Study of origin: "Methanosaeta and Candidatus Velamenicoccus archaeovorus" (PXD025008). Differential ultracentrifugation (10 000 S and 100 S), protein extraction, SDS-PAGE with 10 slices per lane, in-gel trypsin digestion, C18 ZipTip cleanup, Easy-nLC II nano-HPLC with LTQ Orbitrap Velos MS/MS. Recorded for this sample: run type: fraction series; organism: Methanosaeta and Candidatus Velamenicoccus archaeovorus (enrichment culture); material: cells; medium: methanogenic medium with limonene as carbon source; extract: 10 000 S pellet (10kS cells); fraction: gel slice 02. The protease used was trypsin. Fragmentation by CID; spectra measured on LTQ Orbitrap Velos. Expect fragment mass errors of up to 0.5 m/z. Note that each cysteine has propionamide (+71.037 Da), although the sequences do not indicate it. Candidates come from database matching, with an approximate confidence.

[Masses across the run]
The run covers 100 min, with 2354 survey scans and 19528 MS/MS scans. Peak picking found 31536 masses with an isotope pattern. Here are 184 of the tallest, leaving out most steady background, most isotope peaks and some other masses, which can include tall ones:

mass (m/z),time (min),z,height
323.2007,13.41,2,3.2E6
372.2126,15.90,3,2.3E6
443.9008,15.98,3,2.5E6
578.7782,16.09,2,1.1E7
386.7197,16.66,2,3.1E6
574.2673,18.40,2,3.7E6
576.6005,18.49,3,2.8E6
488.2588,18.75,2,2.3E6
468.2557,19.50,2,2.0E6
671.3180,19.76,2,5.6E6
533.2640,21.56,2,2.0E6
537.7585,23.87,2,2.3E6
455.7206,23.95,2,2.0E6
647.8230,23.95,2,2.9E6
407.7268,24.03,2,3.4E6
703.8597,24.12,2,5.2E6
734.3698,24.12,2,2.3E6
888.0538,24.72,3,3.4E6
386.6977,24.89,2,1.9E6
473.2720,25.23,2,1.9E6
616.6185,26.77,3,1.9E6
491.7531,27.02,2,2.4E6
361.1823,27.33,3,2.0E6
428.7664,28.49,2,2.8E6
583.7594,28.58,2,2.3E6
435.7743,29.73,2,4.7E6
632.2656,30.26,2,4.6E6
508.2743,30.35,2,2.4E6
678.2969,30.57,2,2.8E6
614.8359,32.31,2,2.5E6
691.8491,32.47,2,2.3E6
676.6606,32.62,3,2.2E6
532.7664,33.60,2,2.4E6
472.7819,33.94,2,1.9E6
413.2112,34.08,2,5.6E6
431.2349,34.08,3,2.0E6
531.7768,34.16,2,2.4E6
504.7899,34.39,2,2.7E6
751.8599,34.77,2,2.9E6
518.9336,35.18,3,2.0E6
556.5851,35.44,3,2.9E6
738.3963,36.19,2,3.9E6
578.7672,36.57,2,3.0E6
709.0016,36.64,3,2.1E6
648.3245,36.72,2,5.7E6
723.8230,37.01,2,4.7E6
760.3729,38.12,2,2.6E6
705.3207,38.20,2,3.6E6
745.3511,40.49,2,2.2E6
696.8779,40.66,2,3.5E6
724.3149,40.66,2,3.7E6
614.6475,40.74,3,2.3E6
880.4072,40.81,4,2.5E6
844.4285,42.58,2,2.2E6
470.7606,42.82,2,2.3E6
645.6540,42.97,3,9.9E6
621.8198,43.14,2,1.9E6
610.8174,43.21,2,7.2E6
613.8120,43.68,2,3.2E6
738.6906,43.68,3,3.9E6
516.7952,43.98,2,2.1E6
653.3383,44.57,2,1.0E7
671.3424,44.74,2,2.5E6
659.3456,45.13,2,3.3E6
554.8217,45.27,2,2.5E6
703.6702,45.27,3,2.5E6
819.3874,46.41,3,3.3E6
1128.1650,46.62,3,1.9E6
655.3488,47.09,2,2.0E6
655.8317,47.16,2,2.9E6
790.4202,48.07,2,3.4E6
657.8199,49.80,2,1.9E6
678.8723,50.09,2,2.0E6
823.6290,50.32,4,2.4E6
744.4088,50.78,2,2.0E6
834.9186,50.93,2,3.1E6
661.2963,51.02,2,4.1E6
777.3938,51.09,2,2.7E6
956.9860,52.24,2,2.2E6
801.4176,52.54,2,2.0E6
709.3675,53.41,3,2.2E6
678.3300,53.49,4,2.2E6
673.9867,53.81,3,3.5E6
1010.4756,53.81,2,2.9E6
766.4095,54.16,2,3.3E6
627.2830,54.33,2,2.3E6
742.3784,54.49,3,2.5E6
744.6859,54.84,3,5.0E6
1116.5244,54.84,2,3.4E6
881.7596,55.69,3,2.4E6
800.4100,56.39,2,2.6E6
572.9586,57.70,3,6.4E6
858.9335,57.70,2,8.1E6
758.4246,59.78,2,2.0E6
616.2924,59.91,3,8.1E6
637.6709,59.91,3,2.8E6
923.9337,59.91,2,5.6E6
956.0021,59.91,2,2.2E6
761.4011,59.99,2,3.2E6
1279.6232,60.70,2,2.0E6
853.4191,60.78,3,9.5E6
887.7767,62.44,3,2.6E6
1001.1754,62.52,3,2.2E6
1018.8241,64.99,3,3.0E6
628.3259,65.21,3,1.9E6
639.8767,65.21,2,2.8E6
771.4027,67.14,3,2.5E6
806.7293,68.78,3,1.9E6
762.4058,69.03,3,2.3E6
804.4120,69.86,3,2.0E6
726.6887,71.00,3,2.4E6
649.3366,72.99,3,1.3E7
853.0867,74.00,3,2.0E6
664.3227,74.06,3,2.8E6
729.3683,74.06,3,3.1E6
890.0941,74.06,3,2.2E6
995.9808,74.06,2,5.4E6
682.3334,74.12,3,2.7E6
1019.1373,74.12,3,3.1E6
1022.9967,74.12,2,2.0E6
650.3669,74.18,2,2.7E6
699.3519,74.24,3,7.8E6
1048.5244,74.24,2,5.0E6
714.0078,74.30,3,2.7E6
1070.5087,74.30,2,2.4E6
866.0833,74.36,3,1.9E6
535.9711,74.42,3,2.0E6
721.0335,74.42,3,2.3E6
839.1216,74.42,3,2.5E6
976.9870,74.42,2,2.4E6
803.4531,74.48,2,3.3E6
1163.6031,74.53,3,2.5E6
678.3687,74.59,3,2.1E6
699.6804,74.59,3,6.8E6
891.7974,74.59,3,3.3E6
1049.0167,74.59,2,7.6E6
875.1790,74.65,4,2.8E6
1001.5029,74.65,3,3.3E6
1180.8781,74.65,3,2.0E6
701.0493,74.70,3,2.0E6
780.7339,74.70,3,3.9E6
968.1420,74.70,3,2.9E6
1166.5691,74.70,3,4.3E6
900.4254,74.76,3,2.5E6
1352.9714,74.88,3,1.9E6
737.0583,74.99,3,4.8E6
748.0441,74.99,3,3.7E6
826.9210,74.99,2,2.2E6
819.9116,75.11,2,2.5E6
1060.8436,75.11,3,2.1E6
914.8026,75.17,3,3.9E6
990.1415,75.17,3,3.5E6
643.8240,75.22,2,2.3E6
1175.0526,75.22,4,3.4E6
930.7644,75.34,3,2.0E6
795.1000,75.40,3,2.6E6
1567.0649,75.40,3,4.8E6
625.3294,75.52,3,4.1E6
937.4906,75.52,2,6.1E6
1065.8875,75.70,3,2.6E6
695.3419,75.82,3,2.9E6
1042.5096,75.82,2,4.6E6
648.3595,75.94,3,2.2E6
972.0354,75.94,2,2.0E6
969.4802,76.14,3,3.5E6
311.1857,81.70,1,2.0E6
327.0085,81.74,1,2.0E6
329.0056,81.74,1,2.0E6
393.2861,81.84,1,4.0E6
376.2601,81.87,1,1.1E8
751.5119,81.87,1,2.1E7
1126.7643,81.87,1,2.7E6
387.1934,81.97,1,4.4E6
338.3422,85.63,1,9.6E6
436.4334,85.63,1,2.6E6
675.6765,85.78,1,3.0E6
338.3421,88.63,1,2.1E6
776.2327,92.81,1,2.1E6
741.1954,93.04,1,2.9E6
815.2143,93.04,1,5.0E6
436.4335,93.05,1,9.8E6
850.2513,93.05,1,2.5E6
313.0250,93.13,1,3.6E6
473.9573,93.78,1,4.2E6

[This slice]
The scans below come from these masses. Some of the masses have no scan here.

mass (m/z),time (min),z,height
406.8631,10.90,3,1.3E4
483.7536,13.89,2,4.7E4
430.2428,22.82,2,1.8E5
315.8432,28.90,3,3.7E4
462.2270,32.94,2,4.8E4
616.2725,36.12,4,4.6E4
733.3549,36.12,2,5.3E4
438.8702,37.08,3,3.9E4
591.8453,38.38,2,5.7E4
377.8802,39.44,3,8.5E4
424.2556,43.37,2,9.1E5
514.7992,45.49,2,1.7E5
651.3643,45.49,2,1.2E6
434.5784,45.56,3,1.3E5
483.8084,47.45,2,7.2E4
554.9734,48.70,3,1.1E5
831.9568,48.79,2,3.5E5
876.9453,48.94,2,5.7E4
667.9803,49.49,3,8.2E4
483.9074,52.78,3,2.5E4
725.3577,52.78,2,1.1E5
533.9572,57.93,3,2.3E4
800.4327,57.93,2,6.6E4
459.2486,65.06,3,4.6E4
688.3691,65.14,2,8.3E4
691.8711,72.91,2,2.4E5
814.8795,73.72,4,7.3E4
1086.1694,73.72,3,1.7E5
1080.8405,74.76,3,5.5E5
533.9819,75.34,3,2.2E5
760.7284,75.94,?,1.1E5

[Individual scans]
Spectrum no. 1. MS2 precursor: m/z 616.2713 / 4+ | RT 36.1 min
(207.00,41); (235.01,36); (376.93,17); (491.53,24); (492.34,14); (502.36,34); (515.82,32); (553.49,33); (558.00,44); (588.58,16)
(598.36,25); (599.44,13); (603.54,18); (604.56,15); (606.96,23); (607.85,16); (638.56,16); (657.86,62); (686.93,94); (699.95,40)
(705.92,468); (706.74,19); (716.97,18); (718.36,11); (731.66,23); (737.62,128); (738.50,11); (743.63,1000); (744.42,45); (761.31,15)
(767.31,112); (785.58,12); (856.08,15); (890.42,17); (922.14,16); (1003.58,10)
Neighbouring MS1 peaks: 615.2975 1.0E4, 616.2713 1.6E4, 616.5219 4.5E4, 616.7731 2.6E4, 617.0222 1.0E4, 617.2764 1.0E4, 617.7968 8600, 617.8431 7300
Annotated peaks: 235.01 (b2) | 657.86 (y17 3+) | 686.93 (y18 3+) | 705.92 (y19 3+) | 737.62 (y20-H2O 3+) | 743.63 (y20 3+) | 767.31 (y21 3+)
Best candidate: YALGSGASWHEGTDYDNPEHQK
Reliability: 99%

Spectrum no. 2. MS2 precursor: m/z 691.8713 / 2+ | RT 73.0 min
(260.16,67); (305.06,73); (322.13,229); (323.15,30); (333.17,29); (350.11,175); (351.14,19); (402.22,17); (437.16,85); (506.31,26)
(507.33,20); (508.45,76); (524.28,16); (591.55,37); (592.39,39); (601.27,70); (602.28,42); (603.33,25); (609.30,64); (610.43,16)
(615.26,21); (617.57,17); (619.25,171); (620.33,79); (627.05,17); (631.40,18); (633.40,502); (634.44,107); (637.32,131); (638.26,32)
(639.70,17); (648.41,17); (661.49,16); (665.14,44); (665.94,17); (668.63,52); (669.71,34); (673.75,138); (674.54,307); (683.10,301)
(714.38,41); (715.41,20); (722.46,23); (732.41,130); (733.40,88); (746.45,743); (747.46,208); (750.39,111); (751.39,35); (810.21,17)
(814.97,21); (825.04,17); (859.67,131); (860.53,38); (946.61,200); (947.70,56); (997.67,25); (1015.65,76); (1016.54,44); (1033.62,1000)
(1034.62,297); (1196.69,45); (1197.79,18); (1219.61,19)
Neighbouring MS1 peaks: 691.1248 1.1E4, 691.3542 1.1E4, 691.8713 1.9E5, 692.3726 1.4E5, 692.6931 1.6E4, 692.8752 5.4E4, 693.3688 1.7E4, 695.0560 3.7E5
Annotated peaks: 260.16 (y2) | 322.13 (a2) | 333.17 (b2-NH3) | 350.11 (b2) | 351.14 (b2 isotope) | 437.16 (b3) | 506.31 (b4-H2O) | 609.30 (a5) | 619.25 (b5-H2O) | 633.40 (y5) | 634.44 (y5 isotope) | 637.32 (b5) | 638.26 (b5 isotope) | 683.10 (precursor-H2O 2+) | 722.46 (a6) | 732.41 (b6-H2O) | 746.45 (y6) | 747.46 (y6 isotope) | 750.39 (b6) | 751.39 (b6 isotope) | 859.67 (y7) | 860.53 (y7 isotope) | 946.61 (y8) | 947.70 (y8 isotope) | 1015.65 (y9-H2O) | 1033.62 (y9) | 1034.62 (y9 isotope) | 1196.69 (y10) | 1197.79 (y10 isotope)
Best candidate: WYSSILPEFLK
Reliability: 99%

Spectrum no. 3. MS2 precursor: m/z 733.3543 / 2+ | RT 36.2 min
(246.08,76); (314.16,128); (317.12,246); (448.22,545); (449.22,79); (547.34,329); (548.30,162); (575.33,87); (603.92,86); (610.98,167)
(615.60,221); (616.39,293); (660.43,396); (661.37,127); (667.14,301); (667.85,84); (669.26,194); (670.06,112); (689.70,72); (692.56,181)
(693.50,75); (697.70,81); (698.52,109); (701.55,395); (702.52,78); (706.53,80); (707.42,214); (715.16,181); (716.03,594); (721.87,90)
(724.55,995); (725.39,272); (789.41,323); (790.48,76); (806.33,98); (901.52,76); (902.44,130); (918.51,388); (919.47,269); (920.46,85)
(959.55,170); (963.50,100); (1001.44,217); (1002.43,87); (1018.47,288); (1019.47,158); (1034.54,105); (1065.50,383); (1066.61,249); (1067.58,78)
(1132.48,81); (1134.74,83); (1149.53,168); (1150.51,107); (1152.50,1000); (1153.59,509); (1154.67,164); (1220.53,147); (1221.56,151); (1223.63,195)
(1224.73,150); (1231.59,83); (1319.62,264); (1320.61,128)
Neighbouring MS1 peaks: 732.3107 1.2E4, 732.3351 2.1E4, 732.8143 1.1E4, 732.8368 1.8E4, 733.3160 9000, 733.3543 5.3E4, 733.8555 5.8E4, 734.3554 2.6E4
Annotated peaks: 246.08 (y2) | 314.16 (b4) | 317.12 (y3) | 448.22 (y4) | 449.22 (y4 isotope) | 547.34 (y5) | 660.43 (y6) | 661.37 (y6 isotope) | 669.26 (y12 2+) | 724.55 (precursor-H2O 2+) | 789.41 (y7) | 790.48 (y7 isotope) | 806.33 (b8) | 902.44 (b9-NH3) | 918.51 (y8) | 1001.44 (b10-NH3) | 1002.43 (b10-NH3 isotope) | 1018.47 (b10) | 1019.47 (b10 isotope) | 1065.50 (y9) | 1066.61 (y9 isotope) | 1132.48 (b11-NH3) | 1149.53 (b11) | 1150.51 (b11 isotope) | 1152.50 (y10) | 1153.59 (y10 isotope) | 1220.53 (b12) | 1223.63 (y11) | 1224.73 (y11 isotope) | 1319.62 (b13)
Best candidate: AGNASM[Oxidation]EEIVMAVK
Reliability: 99%

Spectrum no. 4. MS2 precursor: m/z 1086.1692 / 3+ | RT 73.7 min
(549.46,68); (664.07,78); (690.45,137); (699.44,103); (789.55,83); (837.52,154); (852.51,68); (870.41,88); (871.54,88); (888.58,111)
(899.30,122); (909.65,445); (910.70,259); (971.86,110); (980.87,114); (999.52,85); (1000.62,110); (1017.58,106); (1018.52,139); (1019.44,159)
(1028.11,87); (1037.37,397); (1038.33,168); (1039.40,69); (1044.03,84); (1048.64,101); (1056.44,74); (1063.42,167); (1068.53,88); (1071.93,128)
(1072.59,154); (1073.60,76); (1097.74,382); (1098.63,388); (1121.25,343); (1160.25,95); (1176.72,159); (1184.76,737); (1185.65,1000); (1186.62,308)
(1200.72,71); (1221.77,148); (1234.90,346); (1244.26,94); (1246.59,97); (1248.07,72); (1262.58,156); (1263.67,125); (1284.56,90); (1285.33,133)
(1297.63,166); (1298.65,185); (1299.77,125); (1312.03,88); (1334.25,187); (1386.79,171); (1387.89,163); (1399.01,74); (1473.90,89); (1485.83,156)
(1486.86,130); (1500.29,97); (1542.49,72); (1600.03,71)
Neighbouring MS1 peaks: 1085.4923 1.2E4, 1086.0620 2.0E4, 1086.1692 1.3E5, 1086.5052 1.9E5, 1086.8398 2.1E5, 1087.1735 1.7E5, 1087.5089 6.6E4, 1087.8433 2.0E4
Annotated peaks: 549.46 (y9 2+) | 690.45 (b7 or y6) | 789.55 (b8) | 837.52 (y7) | 888.58 (b9) | 899.30 (b17 2+) | 980.87 (b18 2+) | 1000.62 (y8) | 1017.58 (b10) | 1018.52 (y17 2+) | 1028.11 (b19-H2O 2+) | 1037.37 (b19 2+) | 1097.74 (y9) | 1184.76 (y10) | 1221.77 (b12) | 1234.90 (y21 2+) | 1284.56 (y22 2+ or b23 2+)
Best candidate: STATTLDVVEGM[Oxidation]QFDQGYLSPYFVTDAER
Reliability: 90%

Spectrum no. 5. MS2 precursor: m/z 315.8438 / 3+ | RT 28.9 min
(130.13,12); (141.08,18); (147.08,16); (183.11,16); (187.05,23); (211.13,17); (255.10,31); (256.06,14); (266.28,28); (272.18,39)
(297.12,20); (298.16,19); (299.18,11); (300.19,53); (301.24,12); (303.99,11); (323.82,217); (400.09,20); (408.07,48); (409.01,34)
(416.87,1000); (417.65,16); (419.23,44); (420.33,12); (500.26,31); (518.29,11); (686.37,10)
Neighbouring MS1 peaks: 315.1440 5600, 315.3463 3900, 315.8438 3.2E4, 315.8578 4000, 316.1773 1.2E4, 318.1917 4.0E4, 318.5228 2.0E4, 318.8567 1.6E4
Annotated peaks: 266.28 (y4 2+) | 272.18 (a2) | 300.19 (b2) | 323.82 (y5 2+) | 416.87 (y6 2+)
Best candidate: LWDRIDK
Reliability: 98%

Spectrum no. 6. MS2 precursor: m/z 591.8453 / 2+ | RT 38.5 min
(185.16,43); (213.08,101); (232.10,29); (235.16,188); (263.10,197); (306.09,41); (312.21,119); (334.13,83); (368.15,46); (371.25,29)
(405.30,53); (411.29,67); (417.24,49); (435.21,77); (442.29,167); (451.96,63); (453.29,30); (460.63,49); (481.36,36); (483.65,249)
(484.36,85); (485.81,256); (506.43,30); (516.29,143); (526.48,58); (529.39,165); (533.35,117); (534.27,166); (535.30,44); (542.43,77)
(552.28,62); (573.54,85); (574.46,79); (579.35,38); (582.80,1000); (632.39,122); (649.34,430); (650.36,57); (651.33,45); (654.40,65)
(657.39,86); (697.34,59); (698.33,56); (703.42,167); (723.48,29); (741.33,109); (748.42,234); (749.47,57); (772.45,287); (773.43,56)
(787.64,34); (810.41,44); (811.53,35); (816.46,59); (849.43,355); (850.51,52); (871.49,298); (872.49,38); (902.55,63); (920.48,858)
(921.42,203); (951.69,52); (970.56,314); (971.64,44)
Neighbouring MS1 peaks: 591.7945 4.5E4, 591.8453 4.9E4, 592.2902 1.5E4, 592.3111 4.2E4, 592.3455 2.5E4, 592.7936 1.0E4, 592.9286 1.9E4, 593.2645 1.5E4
Annotated peaks: 185.16 (a2) | 213.08 (b2) | 232.10 (y2) | 312.21 (b3) | 411.29 (b4) | 442.29 (y4) | 485.81 (y9 2+) | 526.48 (b5) | 529.39 (y5) | 533.35 (y10-H2O 2+) | 542.43 (y10 2+) | 582.80 (precursor-H2O 2+) | 654.40 (b6) | 657.39 (y6) | 723.48 (b7-H2O) | 741.33 (b7) | 772.45 (y7) | 773.43 (y7 isotope) | 871.49 (y8) | 872.49 (y8 isotope) | 951.69 (b9) | 970.56 (y9) | 971.64 (y9 isotope)
Best candidate: VIVVDQSPIGR
Reliability: 99%

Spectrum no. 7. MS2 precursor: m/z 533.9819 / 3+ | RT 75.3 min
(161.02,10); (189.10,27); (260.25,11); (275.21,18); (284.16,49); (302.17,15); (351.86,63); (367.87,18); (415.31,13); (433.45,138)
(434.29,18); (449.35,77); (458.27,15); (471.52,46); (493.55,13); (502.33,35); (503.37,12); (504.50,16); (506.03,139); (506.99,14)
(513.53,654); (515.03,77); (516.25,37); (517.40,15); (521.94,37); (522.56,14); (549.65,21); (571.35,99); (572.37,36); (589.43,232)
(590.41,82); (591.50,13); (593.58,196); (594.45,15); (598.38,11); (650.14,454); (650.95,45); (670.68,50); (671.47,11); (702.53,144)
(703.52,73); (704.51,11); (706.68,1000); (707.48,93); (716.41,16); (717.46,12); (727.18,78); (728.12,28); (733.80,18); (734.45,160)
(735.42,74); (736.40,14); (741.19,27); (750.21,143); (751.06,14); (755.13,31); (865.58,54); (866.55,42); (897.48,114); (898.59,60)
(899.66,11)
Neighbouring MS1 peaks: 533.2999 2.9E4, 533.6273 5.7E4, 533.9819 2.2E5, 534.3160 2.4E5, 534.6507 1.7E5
Annotated peaks: 189.10 (b2) | 284.16 (b3-H2O) | 471.52 (y13 3+) | 593.58 (y11 2+) | 650.14 (y12 2+) | 706.68 (y13 2+) | 750.21 (y14 2+)
Best candidate: TSLIEAIAALVQDKK
Reliability: 99%

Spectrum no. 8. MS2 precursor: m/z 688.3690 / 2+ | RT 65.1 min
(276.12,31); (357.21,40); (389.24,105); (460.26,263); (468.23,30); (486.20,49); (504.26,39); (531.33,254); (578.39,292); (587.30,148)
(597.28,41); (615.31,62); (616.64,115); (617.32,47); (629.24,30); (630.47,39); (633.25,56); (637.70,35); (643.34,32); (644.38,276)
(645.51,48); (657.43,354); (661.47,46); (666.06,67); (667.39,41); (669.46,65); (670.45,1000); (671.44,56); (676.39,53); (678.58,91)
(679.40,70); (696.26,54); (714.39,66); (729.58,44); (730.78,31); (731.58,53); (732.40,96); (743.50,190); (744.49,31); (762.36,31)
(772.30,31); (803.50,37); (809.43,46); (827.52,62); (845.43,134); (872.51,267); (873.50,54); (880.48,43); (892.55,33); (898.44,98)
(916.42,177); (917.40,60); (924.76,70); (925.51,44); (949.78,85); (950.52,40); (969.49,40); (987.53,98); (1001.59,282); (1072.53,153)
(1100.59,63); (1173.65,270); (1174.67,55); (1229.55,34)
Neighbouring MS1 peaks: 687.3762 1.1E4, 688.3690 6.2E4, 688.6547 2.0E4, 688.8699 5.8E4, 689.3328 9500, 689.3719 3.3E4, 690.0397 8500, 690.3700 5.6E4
Annotated peaks: 357.21 (b4-H2O) | 389.24 (y3) | 460.26 (y4) | 486.20 (b5-H2O) | 504.26 (b5) | 531.33 (y5) | 578.39 (y11-H2O 2+) | 587.30 (y11 2+) | 615.31 (b6-H2O) | 633.25 (b6) | 644.38 (y6) | 645.51 (y6 isotope) | 714.39 (b7-H2O) | 732.40 (b7) | 743.50 (y7) | 744.49 (y7 isotope) | 827.52 (b8-H2O) | 845.43 (b8) | 872.51 (y8) | 873.50 (y8 isotope) | 898.44 (b9-H2O) | 916.42 (b9) | 917.40 (b9 isotope) | 969.49 (b10-H2O) | 987.53 (b10) | 1001.59 (y9) | 1072.53 (y10) | 1100.59 (b11) | 1173.65 (y11) | 1174.67 (y11 isotope) | 1229.55 (b12)
Best candidate: TTTAEEVIAALEK
Reliability: 99%

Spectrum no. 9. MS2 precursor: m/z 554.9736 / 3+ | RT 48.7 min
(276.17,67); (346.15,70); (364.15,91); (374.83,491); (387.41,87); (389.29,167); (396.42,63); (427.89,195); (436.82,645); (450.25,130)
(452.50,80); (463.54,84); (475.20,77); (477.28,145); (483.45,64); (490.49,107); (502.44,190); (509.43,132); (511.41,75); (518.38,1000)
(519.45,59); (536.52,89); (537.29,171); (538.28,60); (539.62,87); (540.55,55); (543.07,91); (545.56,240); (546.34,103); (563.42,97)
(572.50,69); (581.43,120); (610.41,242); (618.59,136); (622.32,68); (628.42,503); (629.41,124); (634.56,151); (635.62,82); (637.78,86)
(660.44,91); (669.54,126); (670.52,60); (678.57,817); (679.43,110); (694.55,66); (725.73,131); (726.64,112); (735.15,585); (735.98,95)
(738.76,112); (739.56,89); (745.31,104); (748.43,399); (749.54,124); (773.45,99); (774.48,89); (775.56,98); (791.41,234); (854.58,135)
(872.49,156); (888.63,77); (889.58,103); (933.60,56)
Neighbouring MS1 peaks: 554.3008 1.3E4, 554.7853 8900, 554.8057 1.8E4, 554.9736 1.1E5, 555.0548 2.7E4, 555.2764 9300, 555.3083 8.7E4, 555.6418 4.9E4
Annotated peaks: 276.17 (y2) | 387.41 (b7-H2O 2+) | 389.29 (y3) | 396.42 (b7 2+) | 436.82 (y8 2+) | 502.44 (y4 or b9 2+) | 518.38 (y9 2+) | 572.50 (b11-H2O 2+) | 581.43 (b11 2+) | 610.41 (b6-H2O) | 618.59 (y11 2+) | 628.42 (b6) | 629.41 (b6 isotope) | 637.78 (b12 2+) | 660.44 (y6) | 694.55 (b13 2+) | 773.45 (b7-H2O) | 775.56 (y14 2+ or y7) | 791.41 (b7) | 872.49 (y8) | 888.63 (b8)
Best candidate: ISQVTVYPDSALITR
Reliability: 99%

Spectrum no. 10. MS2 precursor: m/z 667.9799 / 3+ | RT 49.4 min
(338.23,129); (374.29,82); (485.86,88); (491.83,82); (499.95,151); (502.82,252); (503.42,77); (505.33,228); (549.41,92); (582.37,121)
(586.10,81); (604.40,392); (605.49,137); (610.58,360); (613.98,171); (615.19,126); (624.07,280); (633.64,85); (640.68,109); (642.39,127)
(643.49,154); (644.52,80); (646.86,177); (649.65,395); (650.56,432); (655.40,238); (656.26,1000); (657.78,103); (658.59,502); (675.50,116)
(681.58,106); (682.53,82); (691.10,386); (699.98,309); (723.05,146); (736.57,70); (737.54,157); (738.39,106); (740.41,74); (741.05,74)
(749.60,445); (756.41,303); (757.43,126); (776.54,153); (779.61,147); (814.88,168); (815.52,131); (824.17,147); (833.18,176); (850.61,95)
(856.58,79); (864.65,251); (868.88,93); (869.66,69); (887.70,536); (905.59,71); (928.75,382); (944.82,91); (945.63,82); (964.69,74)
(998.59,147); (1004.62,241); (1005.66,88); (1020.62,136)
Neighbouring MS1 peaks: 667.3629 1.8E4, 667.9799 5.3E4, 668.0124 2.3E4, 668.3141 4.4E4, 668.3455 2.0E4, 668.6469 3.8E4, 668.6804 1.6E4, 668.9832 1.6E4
Annotated peaks: 374.29 (y3) | 491.83 (b8 2+) | 505.33 (y4) | 549.41 (b9 2+) | 604.40 (y5) | 605.49 (y5 isotope) | 613.98 (b10 2+) | 624.07 (y11 2+) | 642.39 (b5) | 675.50 (y6) | 699.98 (b12 2+) | 737.54 (y13 2+) | 740.41 (b13-H2O 2+) | 749.60 (b13 2+) | 756.41 (b6) | 757.43 (b6 isotope) | 776.54 (y7) | 814.88 (b14 2+) | 864.65 (b15 2+) | 905.59 (y8) | 928.75 (b16 2+) | 1020.62 (y9)
Best candidate: EHFDINPEDETAVMVQK
Reliability: 99%

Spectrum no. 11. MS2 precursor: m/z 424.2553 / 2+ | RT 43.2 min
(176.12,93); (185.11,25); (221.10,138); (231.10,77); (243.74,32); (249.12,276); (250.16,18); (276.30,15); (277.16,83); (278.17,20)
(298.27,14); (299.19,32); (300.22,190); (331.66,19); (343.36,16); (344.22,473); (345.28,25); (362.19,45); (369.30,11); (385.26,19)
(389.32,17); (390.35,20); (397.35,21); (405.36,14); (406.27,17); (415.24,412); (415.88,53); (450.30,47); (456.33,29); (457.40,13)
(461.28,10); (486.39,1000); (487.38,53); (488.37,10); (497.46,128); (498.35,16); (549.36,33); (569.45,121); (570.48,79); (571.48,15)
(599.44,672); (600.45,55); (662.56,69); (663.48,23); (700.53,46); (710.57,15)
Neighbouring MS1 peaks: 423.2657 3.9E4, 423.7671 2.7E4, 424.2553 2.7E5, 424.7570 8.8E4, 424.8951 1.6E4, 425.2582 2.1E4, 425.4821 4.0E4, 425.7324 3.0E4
Annotated peaks: 221.10 (a2) | 231.10 (b2-H2O) | 243.74 (y4 2+) | 249.12 (b2) | 300.22 (y5 2+) | 344.22 (b3-H2O) | 362.19 (b3) | 389.32 (y3) | 415.24 (precursor-H2O 2+) | 486.39 (y4) | 487.38 (y4 isotope) | 599.44 (y5) | 600.45 (y5 isotope) | 700.53 (y6)
Best candidate: FTLPITR
Reliability: 99%

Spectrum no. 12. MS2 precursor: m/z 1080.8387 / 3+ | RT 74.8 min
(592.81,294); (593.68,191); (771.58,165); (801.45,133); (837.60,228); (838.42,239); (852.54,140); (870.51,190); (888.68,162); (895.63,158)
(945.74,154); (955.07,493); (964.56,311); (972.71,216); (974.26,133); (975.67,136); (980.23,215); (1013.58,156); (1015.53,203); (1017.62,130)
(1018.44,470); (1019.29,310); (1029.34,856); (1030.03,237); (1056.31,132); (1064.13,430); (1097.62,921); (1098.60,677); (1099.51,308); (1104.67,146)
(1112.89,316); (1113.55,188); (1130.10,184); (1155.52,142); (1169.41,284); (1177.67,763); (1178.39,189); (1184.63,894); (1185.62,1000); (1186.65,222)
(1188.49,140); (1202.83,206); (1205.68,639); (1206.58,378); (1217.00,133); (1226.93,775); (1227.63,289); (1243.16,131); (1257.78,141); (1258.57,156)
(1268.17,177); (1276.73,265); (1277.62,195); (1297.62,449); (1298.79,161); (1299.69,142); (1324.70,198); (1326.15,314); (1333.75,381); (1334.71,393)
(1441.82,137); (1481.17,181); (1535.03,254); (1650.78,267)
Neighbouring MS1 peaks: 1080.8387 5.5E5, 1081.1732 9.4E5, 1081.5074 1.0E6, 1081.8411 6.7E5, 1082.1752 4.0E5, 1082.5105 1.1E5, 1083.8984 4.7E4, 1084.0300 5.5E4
Against scan 4, the neutral mass is about 15.99 Da lighter. Shared peaks include that scan's b9, b10, y7, y9, y10 and y17 2+. Shifted by that mass, divided by the ion's charge: scan 4's b12 to 1205.68, b18 2+ to 972.71, b19 2+ to 1029.34, y21 2+ to 1226.93.
Annotated peaks: 837.60 (y7) | 870.51 (b9-H2O) | 888.68 (b9) | 972.71 (b18 2+) | 1017.62 (b10) | 1018.44 (y17 2+) | 1029.34 (b19 2+) | 1097.62 (y9) | 1098.60 (y9 isotope) | 1112.89 (y19 2+) | 1184.63 (y10) | 1202.83 (b22 2+) | 1205.68 (b12) | 1206.58 (b12 isotope) | 1226.93 (y21 2+) | 1297.62 (y11) | 1298.79 (y11 isotope) | 1324.70 (y23-H2O 2+) | 1333.75 (b13 or y23 2+)
Best candidate: STATTLDVVEGMQFDQGYLSPYFVTDAER
Reliability: 90%

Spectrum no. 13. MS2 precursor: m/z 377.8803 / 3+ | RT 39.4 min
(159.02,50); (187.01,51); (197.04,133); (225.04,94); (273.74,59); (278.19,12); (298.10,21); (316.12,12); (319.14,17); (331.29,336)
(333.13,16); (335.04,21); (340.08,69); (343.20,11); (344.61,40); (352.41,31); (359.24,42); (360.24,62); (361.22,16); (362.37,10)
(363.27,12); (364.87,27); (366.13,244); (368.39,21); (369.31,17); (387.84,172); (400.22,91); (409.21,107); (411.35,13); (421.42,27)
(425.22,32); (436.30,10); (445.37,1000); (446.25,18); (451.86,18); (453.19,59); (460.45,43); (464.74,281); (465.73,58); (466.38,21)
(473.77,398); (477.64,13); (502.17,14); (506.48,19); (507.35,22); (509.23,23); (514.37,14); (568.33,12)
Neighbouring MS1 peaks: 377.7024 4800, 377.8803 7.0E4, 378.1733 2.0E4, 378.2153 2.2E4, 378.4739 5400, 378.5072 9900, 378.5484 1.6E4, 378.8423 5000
Annotated peaks: no ion series assigned
Best candidate: no peptide assigned

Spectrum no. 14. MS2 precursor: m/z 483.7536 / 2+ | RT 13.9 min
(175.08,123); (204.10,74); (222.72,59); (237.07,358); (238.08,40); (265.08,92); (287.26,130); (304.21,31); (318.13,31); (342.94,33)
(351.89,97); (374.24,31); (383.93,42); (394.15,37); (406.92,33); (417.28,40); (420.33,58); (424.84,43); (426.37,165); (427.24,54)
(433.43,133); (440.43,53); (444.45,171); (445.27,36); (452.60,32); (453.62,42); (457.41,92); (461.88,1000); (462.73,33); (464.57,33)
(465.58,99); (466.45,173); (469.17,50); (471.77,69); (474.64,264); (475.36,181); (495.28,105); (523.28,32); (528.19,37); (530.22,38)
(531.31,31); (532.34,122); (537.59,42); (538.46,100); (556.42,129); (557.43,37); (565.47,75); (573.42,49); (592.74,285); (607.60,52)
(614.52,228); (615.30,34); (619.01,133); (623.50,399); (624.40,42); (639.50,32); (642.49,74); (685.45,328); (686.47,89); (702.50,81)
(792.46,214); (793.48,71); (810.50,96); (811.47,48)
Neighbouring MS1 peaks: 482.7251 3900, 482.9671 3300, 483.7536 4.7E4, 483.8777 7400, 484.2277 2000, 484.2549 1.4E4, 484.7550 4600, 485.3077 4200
Annotated peaks: 175.08 (y1) | 237.07 (a2) | 265.08 (b2) | 287.26 (y4 2+) | 351.89 (y5 2+) | 394.15 (b3) | 426.37 (y3-H2O) | 433.43 (y6 2+) | 444.45 (y3) | 445.27 (y3 isotope) | 474.64 (precursor-H2O 2+) | 523.28 (b4) | 556.42 (y4-NH3) | 557.43 (y4-NH3 isotope) | 573.42 (y4) | 685.45 (y5-NH3) | 686.47 (y5-NH3 isotope) | 702.50 (y5) | 792.46 (b6) | 793.48 (b6 isotope)
Best candidate: TYEEIRR
Reliability: 65%
Also possible: something else (35%)

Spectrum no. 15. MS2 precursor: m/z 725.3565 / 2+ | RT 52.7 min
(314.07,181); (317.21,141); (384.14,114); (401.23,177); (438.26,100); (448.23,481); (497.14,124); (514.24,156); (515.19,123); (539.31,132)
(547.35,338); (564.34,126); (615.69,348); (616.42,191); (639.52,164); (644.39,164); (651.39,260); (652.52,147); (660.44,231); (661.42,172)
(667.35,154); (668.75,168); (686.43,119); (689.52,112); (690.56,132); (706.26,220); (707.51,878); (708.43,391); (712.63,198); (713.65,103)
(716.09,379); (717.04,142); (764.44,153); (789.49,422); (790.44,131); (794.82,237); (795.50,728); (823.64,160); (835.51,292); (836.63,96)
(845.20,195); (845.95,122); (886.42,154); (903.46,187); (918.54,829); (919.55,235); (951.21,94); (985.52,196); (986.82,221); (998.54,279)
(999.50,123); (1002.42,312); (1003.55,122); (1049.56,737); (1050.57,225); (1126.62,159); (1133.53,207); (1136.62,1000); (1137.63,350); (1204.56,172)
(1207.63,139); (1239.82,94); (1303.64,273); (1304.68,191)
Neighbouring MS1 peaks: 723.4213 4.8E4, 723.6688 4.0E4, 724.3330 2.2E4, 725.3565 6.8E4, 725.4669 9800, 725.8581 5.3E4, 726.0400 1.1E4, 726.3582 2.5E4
Relative to scan 3, the neutral mass is about 16.00 Da lighter. Shared peaks include that scan's b4, y3, y4, y5, y6, y7 and y8. Shifted by that mass: scan 3's b10 to 1002.42, b11 to 1133.53, b12 to 1204.56, b13 to 1303.64, y9 to 1049.56.
Annotated peaks: 314.07 (b4) | 317.21 (y3) | 384.14 (b5-NH3) | 401.23 (b5) | 448.23 (y4) | 514.24 (b6-H2O) | 547.35 (y5) | 660.44 (y6) | 716.09 (precursor-H2O 2+) | 789.49 (y7) | 790.44 (y7 isotope) | 886.42 (b9-NH3) | 903.46 (b9) | 918.54 (y8) | 919.55 (y8 isotope) | 985.52 (b10-NH3) | 1002.42 (b10) | 1003.55 (b10 isotope) | 1049.56 (y9) | 1050.57 (y9 isotope) | 1133.53 (b11) | 1136.62 (y10) | 1137.63 (y10 isotope) | 1204.56 (b12) | 1207.63 (y11) | 1303.64 (b13)
Best candidate: AGNASMEEIVMAVK
Reliability: 99%

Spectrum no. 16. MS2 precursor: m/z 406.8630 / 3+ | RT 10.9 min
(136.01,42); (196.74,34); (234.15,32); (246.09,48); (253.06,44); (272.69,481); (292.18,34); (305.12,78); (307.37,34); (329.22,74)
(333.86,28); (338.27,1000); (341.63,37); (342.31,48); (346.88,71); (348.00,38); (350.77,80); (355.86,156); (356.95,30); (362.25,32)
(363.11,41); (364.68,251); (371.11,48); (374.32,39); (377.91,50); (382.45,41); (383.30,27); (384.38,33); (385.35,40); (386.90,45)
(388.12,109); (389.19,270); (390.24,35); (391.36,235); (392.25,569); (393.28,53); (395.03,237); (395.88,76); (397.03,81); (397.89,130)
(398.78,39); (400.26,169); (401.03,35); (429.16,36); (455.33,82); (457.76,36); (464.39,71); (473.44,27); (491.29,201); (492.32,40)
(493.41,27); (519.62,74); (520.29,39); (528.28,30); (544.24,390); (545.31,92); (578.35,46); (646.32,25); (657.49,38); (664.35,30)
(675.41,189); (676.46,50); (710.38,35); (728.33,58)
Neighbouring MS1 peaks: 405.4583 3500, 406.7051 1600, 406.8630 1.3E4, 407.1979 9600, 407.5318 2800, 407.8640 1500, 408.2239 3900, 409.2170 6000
Annotated peaks: 234.15 (y2) | 272.69 (b4 2+) | 292.18 (b2) | 305.12 (y3) | 338.27 (y7 2+) | 355.86 (b6-H2O 2+) | 364.68 (b6 2+) | 392.25 (y4) | 393.28 (y4 isotope) | 429.16 (b3) | 455.33 (y9-H2O 2+) | 457.76 (b8 2+) | 491.29 (y5) | 492.32 (y5 isotope) | 544.24 (b4) | 545.31 (b4 isotope) | 578.35 (y6) | 675.41 (y7) | 676.46 (y7 isotope) | 728.33 (b6)
Best candidate: YQHDPSVSASK
Reliability: 99%

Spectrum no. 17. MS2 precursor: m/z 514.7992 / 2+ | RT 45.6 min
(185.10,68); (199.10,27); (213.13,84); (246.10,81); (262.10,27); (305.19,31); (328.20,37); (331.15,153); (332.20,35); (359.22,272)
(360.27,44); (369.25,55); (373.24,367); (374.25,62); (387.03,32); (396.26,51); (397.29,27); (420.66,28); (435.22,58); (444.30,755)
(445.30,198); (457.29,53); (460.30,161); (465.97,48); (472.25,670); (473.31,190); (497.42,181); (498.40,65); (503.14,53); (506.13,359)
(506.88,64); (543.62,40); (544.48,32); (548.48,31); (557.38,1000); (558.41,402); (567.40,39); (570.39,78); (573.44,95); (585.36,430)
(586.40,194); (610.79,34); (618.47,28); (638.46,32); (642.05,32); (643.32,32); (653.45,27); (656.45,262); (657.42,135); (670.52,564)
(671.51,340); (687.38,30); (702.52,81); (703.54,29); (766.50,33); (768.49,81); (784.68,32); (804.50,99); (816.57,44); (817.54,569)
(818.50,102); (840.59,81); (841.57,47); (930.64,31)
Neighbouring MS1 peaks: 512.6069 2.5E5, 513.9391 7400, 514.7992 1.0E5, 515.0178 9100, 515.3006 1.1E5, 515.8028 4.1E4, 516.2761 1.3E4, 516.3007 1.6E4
Annotated peaks: 246.10 (b3) | 331.15 (a4) | 359.22 (b4) | 360.27 (b4 isotope) | 373.24 (y3) | 374.25 (y3 isotope) | 444.30 (y4) | 445.30 (y4 isotope) | 472.25 (b5) | 473.31 (b5 isotope) | 506.13 (precursor-H2O 2+) | 557.38 (y5) | 558.41 (y5 isotope) | 567.40 (b6-H2O) | 585.36 (b6) | 586.40 (b6 isotope) | 638.46 (b7-H2O) | 653.45 (y6-NH3) | 656.45 (b7) | 657.42 (b7 isotope) | 670.52 (y6) | 766.50 (y7-NH3) | 840.59 (y8) | 841.57 (y8 isotope)
Best candidate: GMGLILAPTR
Reliability: 99%

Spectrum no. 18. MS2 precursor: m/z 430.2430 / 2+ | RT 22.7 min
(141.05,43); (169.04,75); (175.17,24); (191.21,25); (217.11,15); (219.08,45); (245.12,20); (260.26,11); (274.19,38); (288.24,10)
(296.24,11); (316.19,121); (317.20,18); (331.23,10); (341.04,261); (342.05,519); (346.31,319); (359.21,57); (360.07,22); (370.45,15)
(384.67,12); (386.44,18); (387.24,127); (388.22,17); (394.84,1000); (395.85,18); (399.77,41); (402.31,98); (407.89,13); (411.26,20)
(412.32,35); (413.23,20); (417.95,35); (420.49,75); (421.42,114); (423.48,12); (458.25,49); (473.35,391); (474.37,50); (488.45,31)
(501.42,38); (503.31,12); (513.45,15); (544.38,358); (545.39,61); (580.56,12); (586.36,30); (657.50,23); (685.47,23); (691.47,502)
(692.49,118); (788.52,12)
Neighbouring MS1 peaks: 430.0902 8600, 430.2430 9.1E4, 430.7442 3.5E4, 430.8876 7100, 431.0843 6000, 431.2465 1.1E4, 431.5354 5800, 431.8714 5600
Annotated peaks: 141.05 (a2) | 169.04 (b2) | 175.17 (y1) | 274.19 (y2) | 316.19 (b3) | 346.31 (y6 2+) | 359.21 (a4) | 387.24 (b4) | 388.22 (b4 isotope) | 394.84 (y7 2+) | 402.31 (y3) | 421.42 (precursor-H2O 2+) | 458.25 (b5) | 473.35 (y4) | 474.37 (y4 isotope) | 544.38 (y5) | 545.39 (y5 isotope) | 586.36 (b6) | 657.50 (a7) | 685.47 (b7) | 691.47 (y6) | 692.49 (y6 isotope)
Best candidate: APFAAQVR
Reliability: 99%

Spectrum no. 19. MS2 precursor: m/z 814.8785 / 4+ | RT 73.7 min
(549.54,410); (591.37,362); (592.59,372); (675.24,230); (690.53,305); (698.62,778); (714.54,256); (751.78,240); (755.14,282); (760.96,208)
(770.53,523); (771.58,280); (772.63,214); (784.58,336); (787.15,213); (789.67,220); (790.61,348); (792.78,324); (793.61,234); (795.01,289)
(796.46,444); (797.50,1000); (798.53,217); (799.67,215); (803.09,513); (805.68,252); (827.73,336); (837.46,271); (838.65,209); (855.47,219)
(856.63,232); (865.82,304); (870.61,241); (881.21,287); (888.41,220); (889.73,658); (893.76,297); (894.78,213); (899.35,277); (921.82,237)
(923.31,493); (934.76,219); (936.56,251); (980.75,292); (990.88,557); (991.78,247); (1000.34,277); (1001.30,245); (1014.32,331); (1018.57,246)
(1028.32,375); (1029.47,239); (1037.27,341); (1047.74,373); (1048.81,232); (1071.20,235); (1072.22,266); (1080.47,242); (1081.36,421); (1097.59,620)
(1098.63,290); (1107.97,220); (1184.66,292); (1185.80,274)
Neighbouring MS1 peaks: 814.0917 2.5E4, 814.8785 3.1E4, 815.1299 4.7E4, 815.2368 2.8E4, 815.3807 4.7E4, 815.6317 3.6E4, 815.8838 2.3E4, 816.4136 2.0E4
The same neutral mass as scan 4, at another charge and at about the same time. The peaks in common include that scan's b17 2+, b18 2+, b19 2+, y7, y9, y9 2+, y10 and y17 2+.
Annotated peaks: 549.54 (y9 2+) | 591.37 (y5) | 690.53 (y6 or b7) | 789.67 (b8) | 797.50 (b15-H2O 2+) | 837.46 (y7) | 870.61 (b16 2+ or b9-H2O) | 881.21 (y15 2+) | 888.41 (b9) | 899.35 (b17 2+) | 980.75 (b18 2+) | 1018.57 (y17 2+) | 1028.32 (b19-H2O 2+) | 1037.27 (b19 2+) | 1097.59 (y9) | 1098.63 (y9 isotope) | 1184.66 (y10) | 1185.80 (y10 isotope)
Best candidate: STATTLDVVEGM[Oxidation]QFDQGYLSPYFVTDAER
Reliability: 90%

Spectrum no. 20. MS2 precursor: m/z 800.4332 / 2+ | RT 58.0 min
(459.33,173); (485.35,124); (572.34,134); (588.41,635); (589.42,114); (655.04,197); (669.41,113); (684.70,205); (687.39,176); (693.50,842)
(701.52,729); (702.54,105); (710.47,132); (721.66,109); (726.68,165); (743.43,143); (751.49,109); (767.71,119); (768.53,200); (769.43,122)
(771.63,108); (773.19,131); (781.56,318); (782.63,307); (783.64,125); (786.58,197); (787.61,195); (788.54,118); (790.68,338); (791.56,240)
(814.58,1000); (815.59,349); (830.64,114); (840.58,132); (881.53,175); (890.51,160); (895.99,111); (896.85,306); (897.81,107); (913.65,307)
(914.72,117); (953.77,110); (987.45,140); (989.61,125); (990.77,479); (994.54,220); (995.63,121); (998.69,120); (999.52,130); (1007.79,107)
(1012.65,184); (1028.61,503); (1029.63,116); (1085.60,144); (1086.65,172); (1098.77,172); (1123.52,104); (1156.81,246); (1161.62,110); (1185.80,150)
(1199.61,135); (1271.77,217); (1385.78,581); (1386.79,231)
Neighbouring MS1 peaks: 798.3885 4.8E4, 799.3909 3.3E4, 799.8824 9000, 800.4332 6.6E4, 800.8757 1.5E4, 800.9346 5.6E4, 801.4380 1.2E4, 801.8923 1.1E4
Annotated peaks: 459.33 (y4) | 572.34 (b5) | 588.41 (y5) | 589.42 (y5 isotope) | 669.41 (b6-H2O) | 687.39 (b6) | 693.50 (y12 2+) | 701.52 (y6) | 702.54 (y6 isotope) | 786.58 (b7) | 814.58 (y7) | 815.59 (y7 isotope) | 881.53 (b8-H2O) | 913.65 (y8) | 914.72 (y8 isotope) | 994.54 (b9-H2O) | 1012.65 (b9) | 1028.61 (y9) | 1029.63 (y9 isotope) | 1156.81 (y10) | 1271.77 (y11) | 1385.78 (y12) | 1386.79 (y12 isotope)
Best candidate: TINDQDVLLEQLAK
Reliability: 99%

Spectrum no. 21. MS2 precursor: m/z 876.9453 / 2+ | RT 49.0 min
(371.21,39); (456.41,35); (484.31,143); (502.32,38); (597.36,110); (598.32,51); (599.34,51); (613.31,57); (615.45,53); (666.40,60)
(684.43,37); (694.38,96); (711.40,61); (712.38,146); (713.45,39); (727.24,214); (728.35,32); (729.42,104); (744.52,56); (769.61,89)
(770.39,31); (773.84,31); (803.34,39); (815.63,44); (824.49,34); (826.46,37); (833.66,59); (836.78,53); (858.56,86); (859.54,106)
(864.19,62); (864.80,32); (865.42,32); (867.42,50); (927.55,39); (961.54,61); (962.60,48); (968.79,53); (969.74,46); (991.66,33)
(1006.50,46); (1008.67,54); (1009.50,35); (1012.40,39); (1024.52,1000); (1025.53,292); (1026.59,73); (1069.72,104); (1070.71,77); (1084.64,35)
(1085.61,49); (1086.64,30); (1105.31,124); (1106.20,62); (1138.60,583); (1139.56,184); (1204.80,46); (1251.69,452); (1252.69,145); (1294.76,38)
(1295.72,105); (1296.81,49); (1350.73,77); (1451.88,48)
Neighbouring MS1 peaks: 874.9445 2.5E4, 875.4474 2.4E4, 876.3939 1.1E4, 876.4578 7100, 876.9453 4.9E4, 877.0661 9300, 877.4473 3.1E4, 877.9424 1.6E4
Annotated peaks: 484.31 (y4 or b5-H2O) | 502.32 (b5) | 597.36 (b6-H2O) | 613.31 (y5) | 615.45 (b6) | 711.40 (b7-H2O) | 712.38 (b7-NH3) | 713.45 (b7-NH3 isotope) | 727.24 (y6) | 728.35 (y6 isotope) | 729.42 (b7) | 1006.50 (y9-H2O) | 1008.67 (b10-H2O) | 1024.52 (y9) | 1025.53 (y9 isotope) | 1026.59 (b10) | 1138.60 (y10) | 1139.56 (y10 isotope) | 1251.69 (y11) | 1350.73 (y12) | 1451.88 (y13)
Best candidate: MGITVLNPTVNESYSK
Reliability: 99%

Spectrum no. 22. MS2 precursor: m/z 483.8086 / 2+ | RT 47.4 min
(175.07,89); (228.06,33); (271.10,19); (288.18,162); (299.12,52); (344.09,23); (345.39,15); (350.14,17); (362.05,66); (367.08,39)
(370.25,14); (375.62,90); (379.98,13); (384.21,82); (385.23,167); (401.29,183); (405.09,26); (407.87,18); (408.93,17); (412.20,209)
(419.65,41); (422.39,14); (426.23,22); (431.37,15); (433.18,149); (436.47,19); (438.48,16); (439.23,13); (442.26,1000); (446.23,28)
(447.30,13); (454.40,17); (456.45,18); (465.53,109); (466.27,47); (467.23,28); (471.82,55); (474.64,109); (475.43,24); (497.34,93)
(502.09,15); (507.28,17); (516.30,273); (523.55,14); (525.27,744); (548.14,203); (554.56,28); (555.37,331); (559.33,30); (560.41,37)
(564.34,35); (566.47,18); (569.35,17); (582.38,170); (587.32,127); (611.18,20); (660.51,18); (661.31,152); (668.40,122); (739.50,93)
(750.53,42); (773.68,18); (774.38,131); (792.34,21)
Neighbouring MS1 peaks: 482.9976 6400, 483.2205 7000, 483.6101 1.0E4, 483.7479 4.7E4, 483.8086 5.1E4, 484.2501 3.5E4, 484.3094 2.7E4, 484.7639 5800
Annotated peaks: 175.07 (y1) | 228.06 (b3) | 288.18 (y2) | 299.12 (b4) | 384.21 (a5) | 385.23 (y3) | 412.20 (b5) | 442.26 (y4) | 474.64 (precursor-H2O 2+) | 497.34 (a6) | 525.27 (b6) | 555.37 (y5) | 564.34 (b7-H2O) | 582.38 (b7) | 661.31 (b8-H2O) | 668.40 (y6) | 739.50 (y7) | 774.38 (b9-H2O) | 792.34 (b9)
Best candidate: AGVALLGPLR
Reliability: 99%

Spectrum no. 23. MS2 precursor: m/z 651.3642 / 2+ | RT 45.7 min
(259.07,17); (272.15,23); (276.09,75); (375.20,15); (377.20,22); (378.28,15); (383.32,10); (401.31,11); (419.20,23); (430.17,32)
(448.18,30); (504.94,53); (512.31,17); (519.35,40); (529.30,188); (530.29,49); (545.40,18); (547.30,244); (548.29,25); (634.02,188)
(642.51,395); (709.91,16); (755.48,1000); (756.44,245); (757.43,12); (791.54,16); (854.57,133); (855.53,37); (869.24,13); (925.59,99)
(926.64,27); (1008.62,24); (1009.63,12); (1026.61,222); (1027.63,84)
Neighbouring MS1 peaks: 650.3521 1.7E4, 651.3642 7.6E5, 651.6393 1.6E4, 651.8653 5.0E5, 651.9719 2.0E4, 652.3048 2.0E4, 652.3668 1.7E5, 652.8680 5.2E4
Annotated peaks: 276.09 (b2) | 377.20 (b3) | 430.17 (b4-H2O) | 448.18 (b4) | 504.94 (y9-H2O 2+) | 519.35 (a5) | 529.30 (b5-H2O) | 545.40 (y4) | 547.30 (b5) | 548.29 (b5 isotope) | 642.51 (precursor-H2O 2+) | 755.48 (y6) | 756.44 (y6 isotope) | 854.57 (y7) | 855.53 (y7 isotope) | 925.59 (y8) | 926.64 (y8 isotope) | 1008.62 (y9-H2O) | 1026.61 (y9) | 1027.63 (y9 isotope)
Best candidate: FQTAVPIEQLR
Reliability: 99%

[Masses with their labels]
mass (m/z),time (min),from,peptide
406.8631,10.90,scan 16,YQHDPSVSASK
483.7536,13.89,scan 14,TYEEIRR (uncertain)
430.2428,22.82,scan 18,APFAAQVR
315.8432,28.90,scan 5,LWDRIDK
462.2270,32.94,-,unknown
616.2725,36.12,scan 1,YALGSGASWHEGTDYDNPEHQK
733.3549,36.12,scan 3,AGNASM[Oxidation]EEIVMAVK
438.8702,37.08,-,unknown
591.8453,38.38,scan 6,VIVVDQSPIGR
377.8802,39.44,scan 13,unknown
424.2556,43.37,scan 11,FTLPITR
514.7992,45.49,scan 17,GMGLILAPTR
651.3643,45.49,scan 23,FQTAVPIEQLR
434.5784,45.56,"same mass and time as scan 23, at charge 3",FQTAVPIEQLR
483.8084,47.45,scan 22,AGVALLGPLR
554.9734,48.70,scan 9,ISQVTVYPDSALITR
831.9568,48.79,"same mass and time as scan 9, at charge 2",ISQVTVYPDSALITR
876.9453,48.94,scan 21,MGITVLNPTVNESYSK
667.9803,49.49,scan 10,EHFDINPEDETAVMVQK
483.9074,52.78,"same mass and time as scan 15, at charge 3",AGNASMEEIVMAVK
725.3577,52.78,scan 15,AGNASMEEIVMAVK
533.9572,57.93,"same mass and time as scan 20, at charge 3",TINDQDVLLEQLAK
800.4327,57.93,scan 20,TINDQDVLLEQLAK
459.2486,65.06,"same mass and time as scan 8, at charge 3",TTTAEEVIAALEK
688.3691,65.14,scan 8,TTTAEEVIAALEK
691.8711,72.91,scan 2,WYSSILPEFLK
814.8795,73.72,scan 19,STATTLDVVEGM[Oxidation]QFDQGYLSPYFVTDAER
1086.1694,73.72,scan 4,STATTLDVVEGM[Oxidation]QFDQGYLSPYFVTDAER
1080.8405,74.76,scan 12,STATTLDVVEGMQFDQGYLSPYFVTDAER
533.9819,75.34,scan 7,TSLIEAIAALVQDKK
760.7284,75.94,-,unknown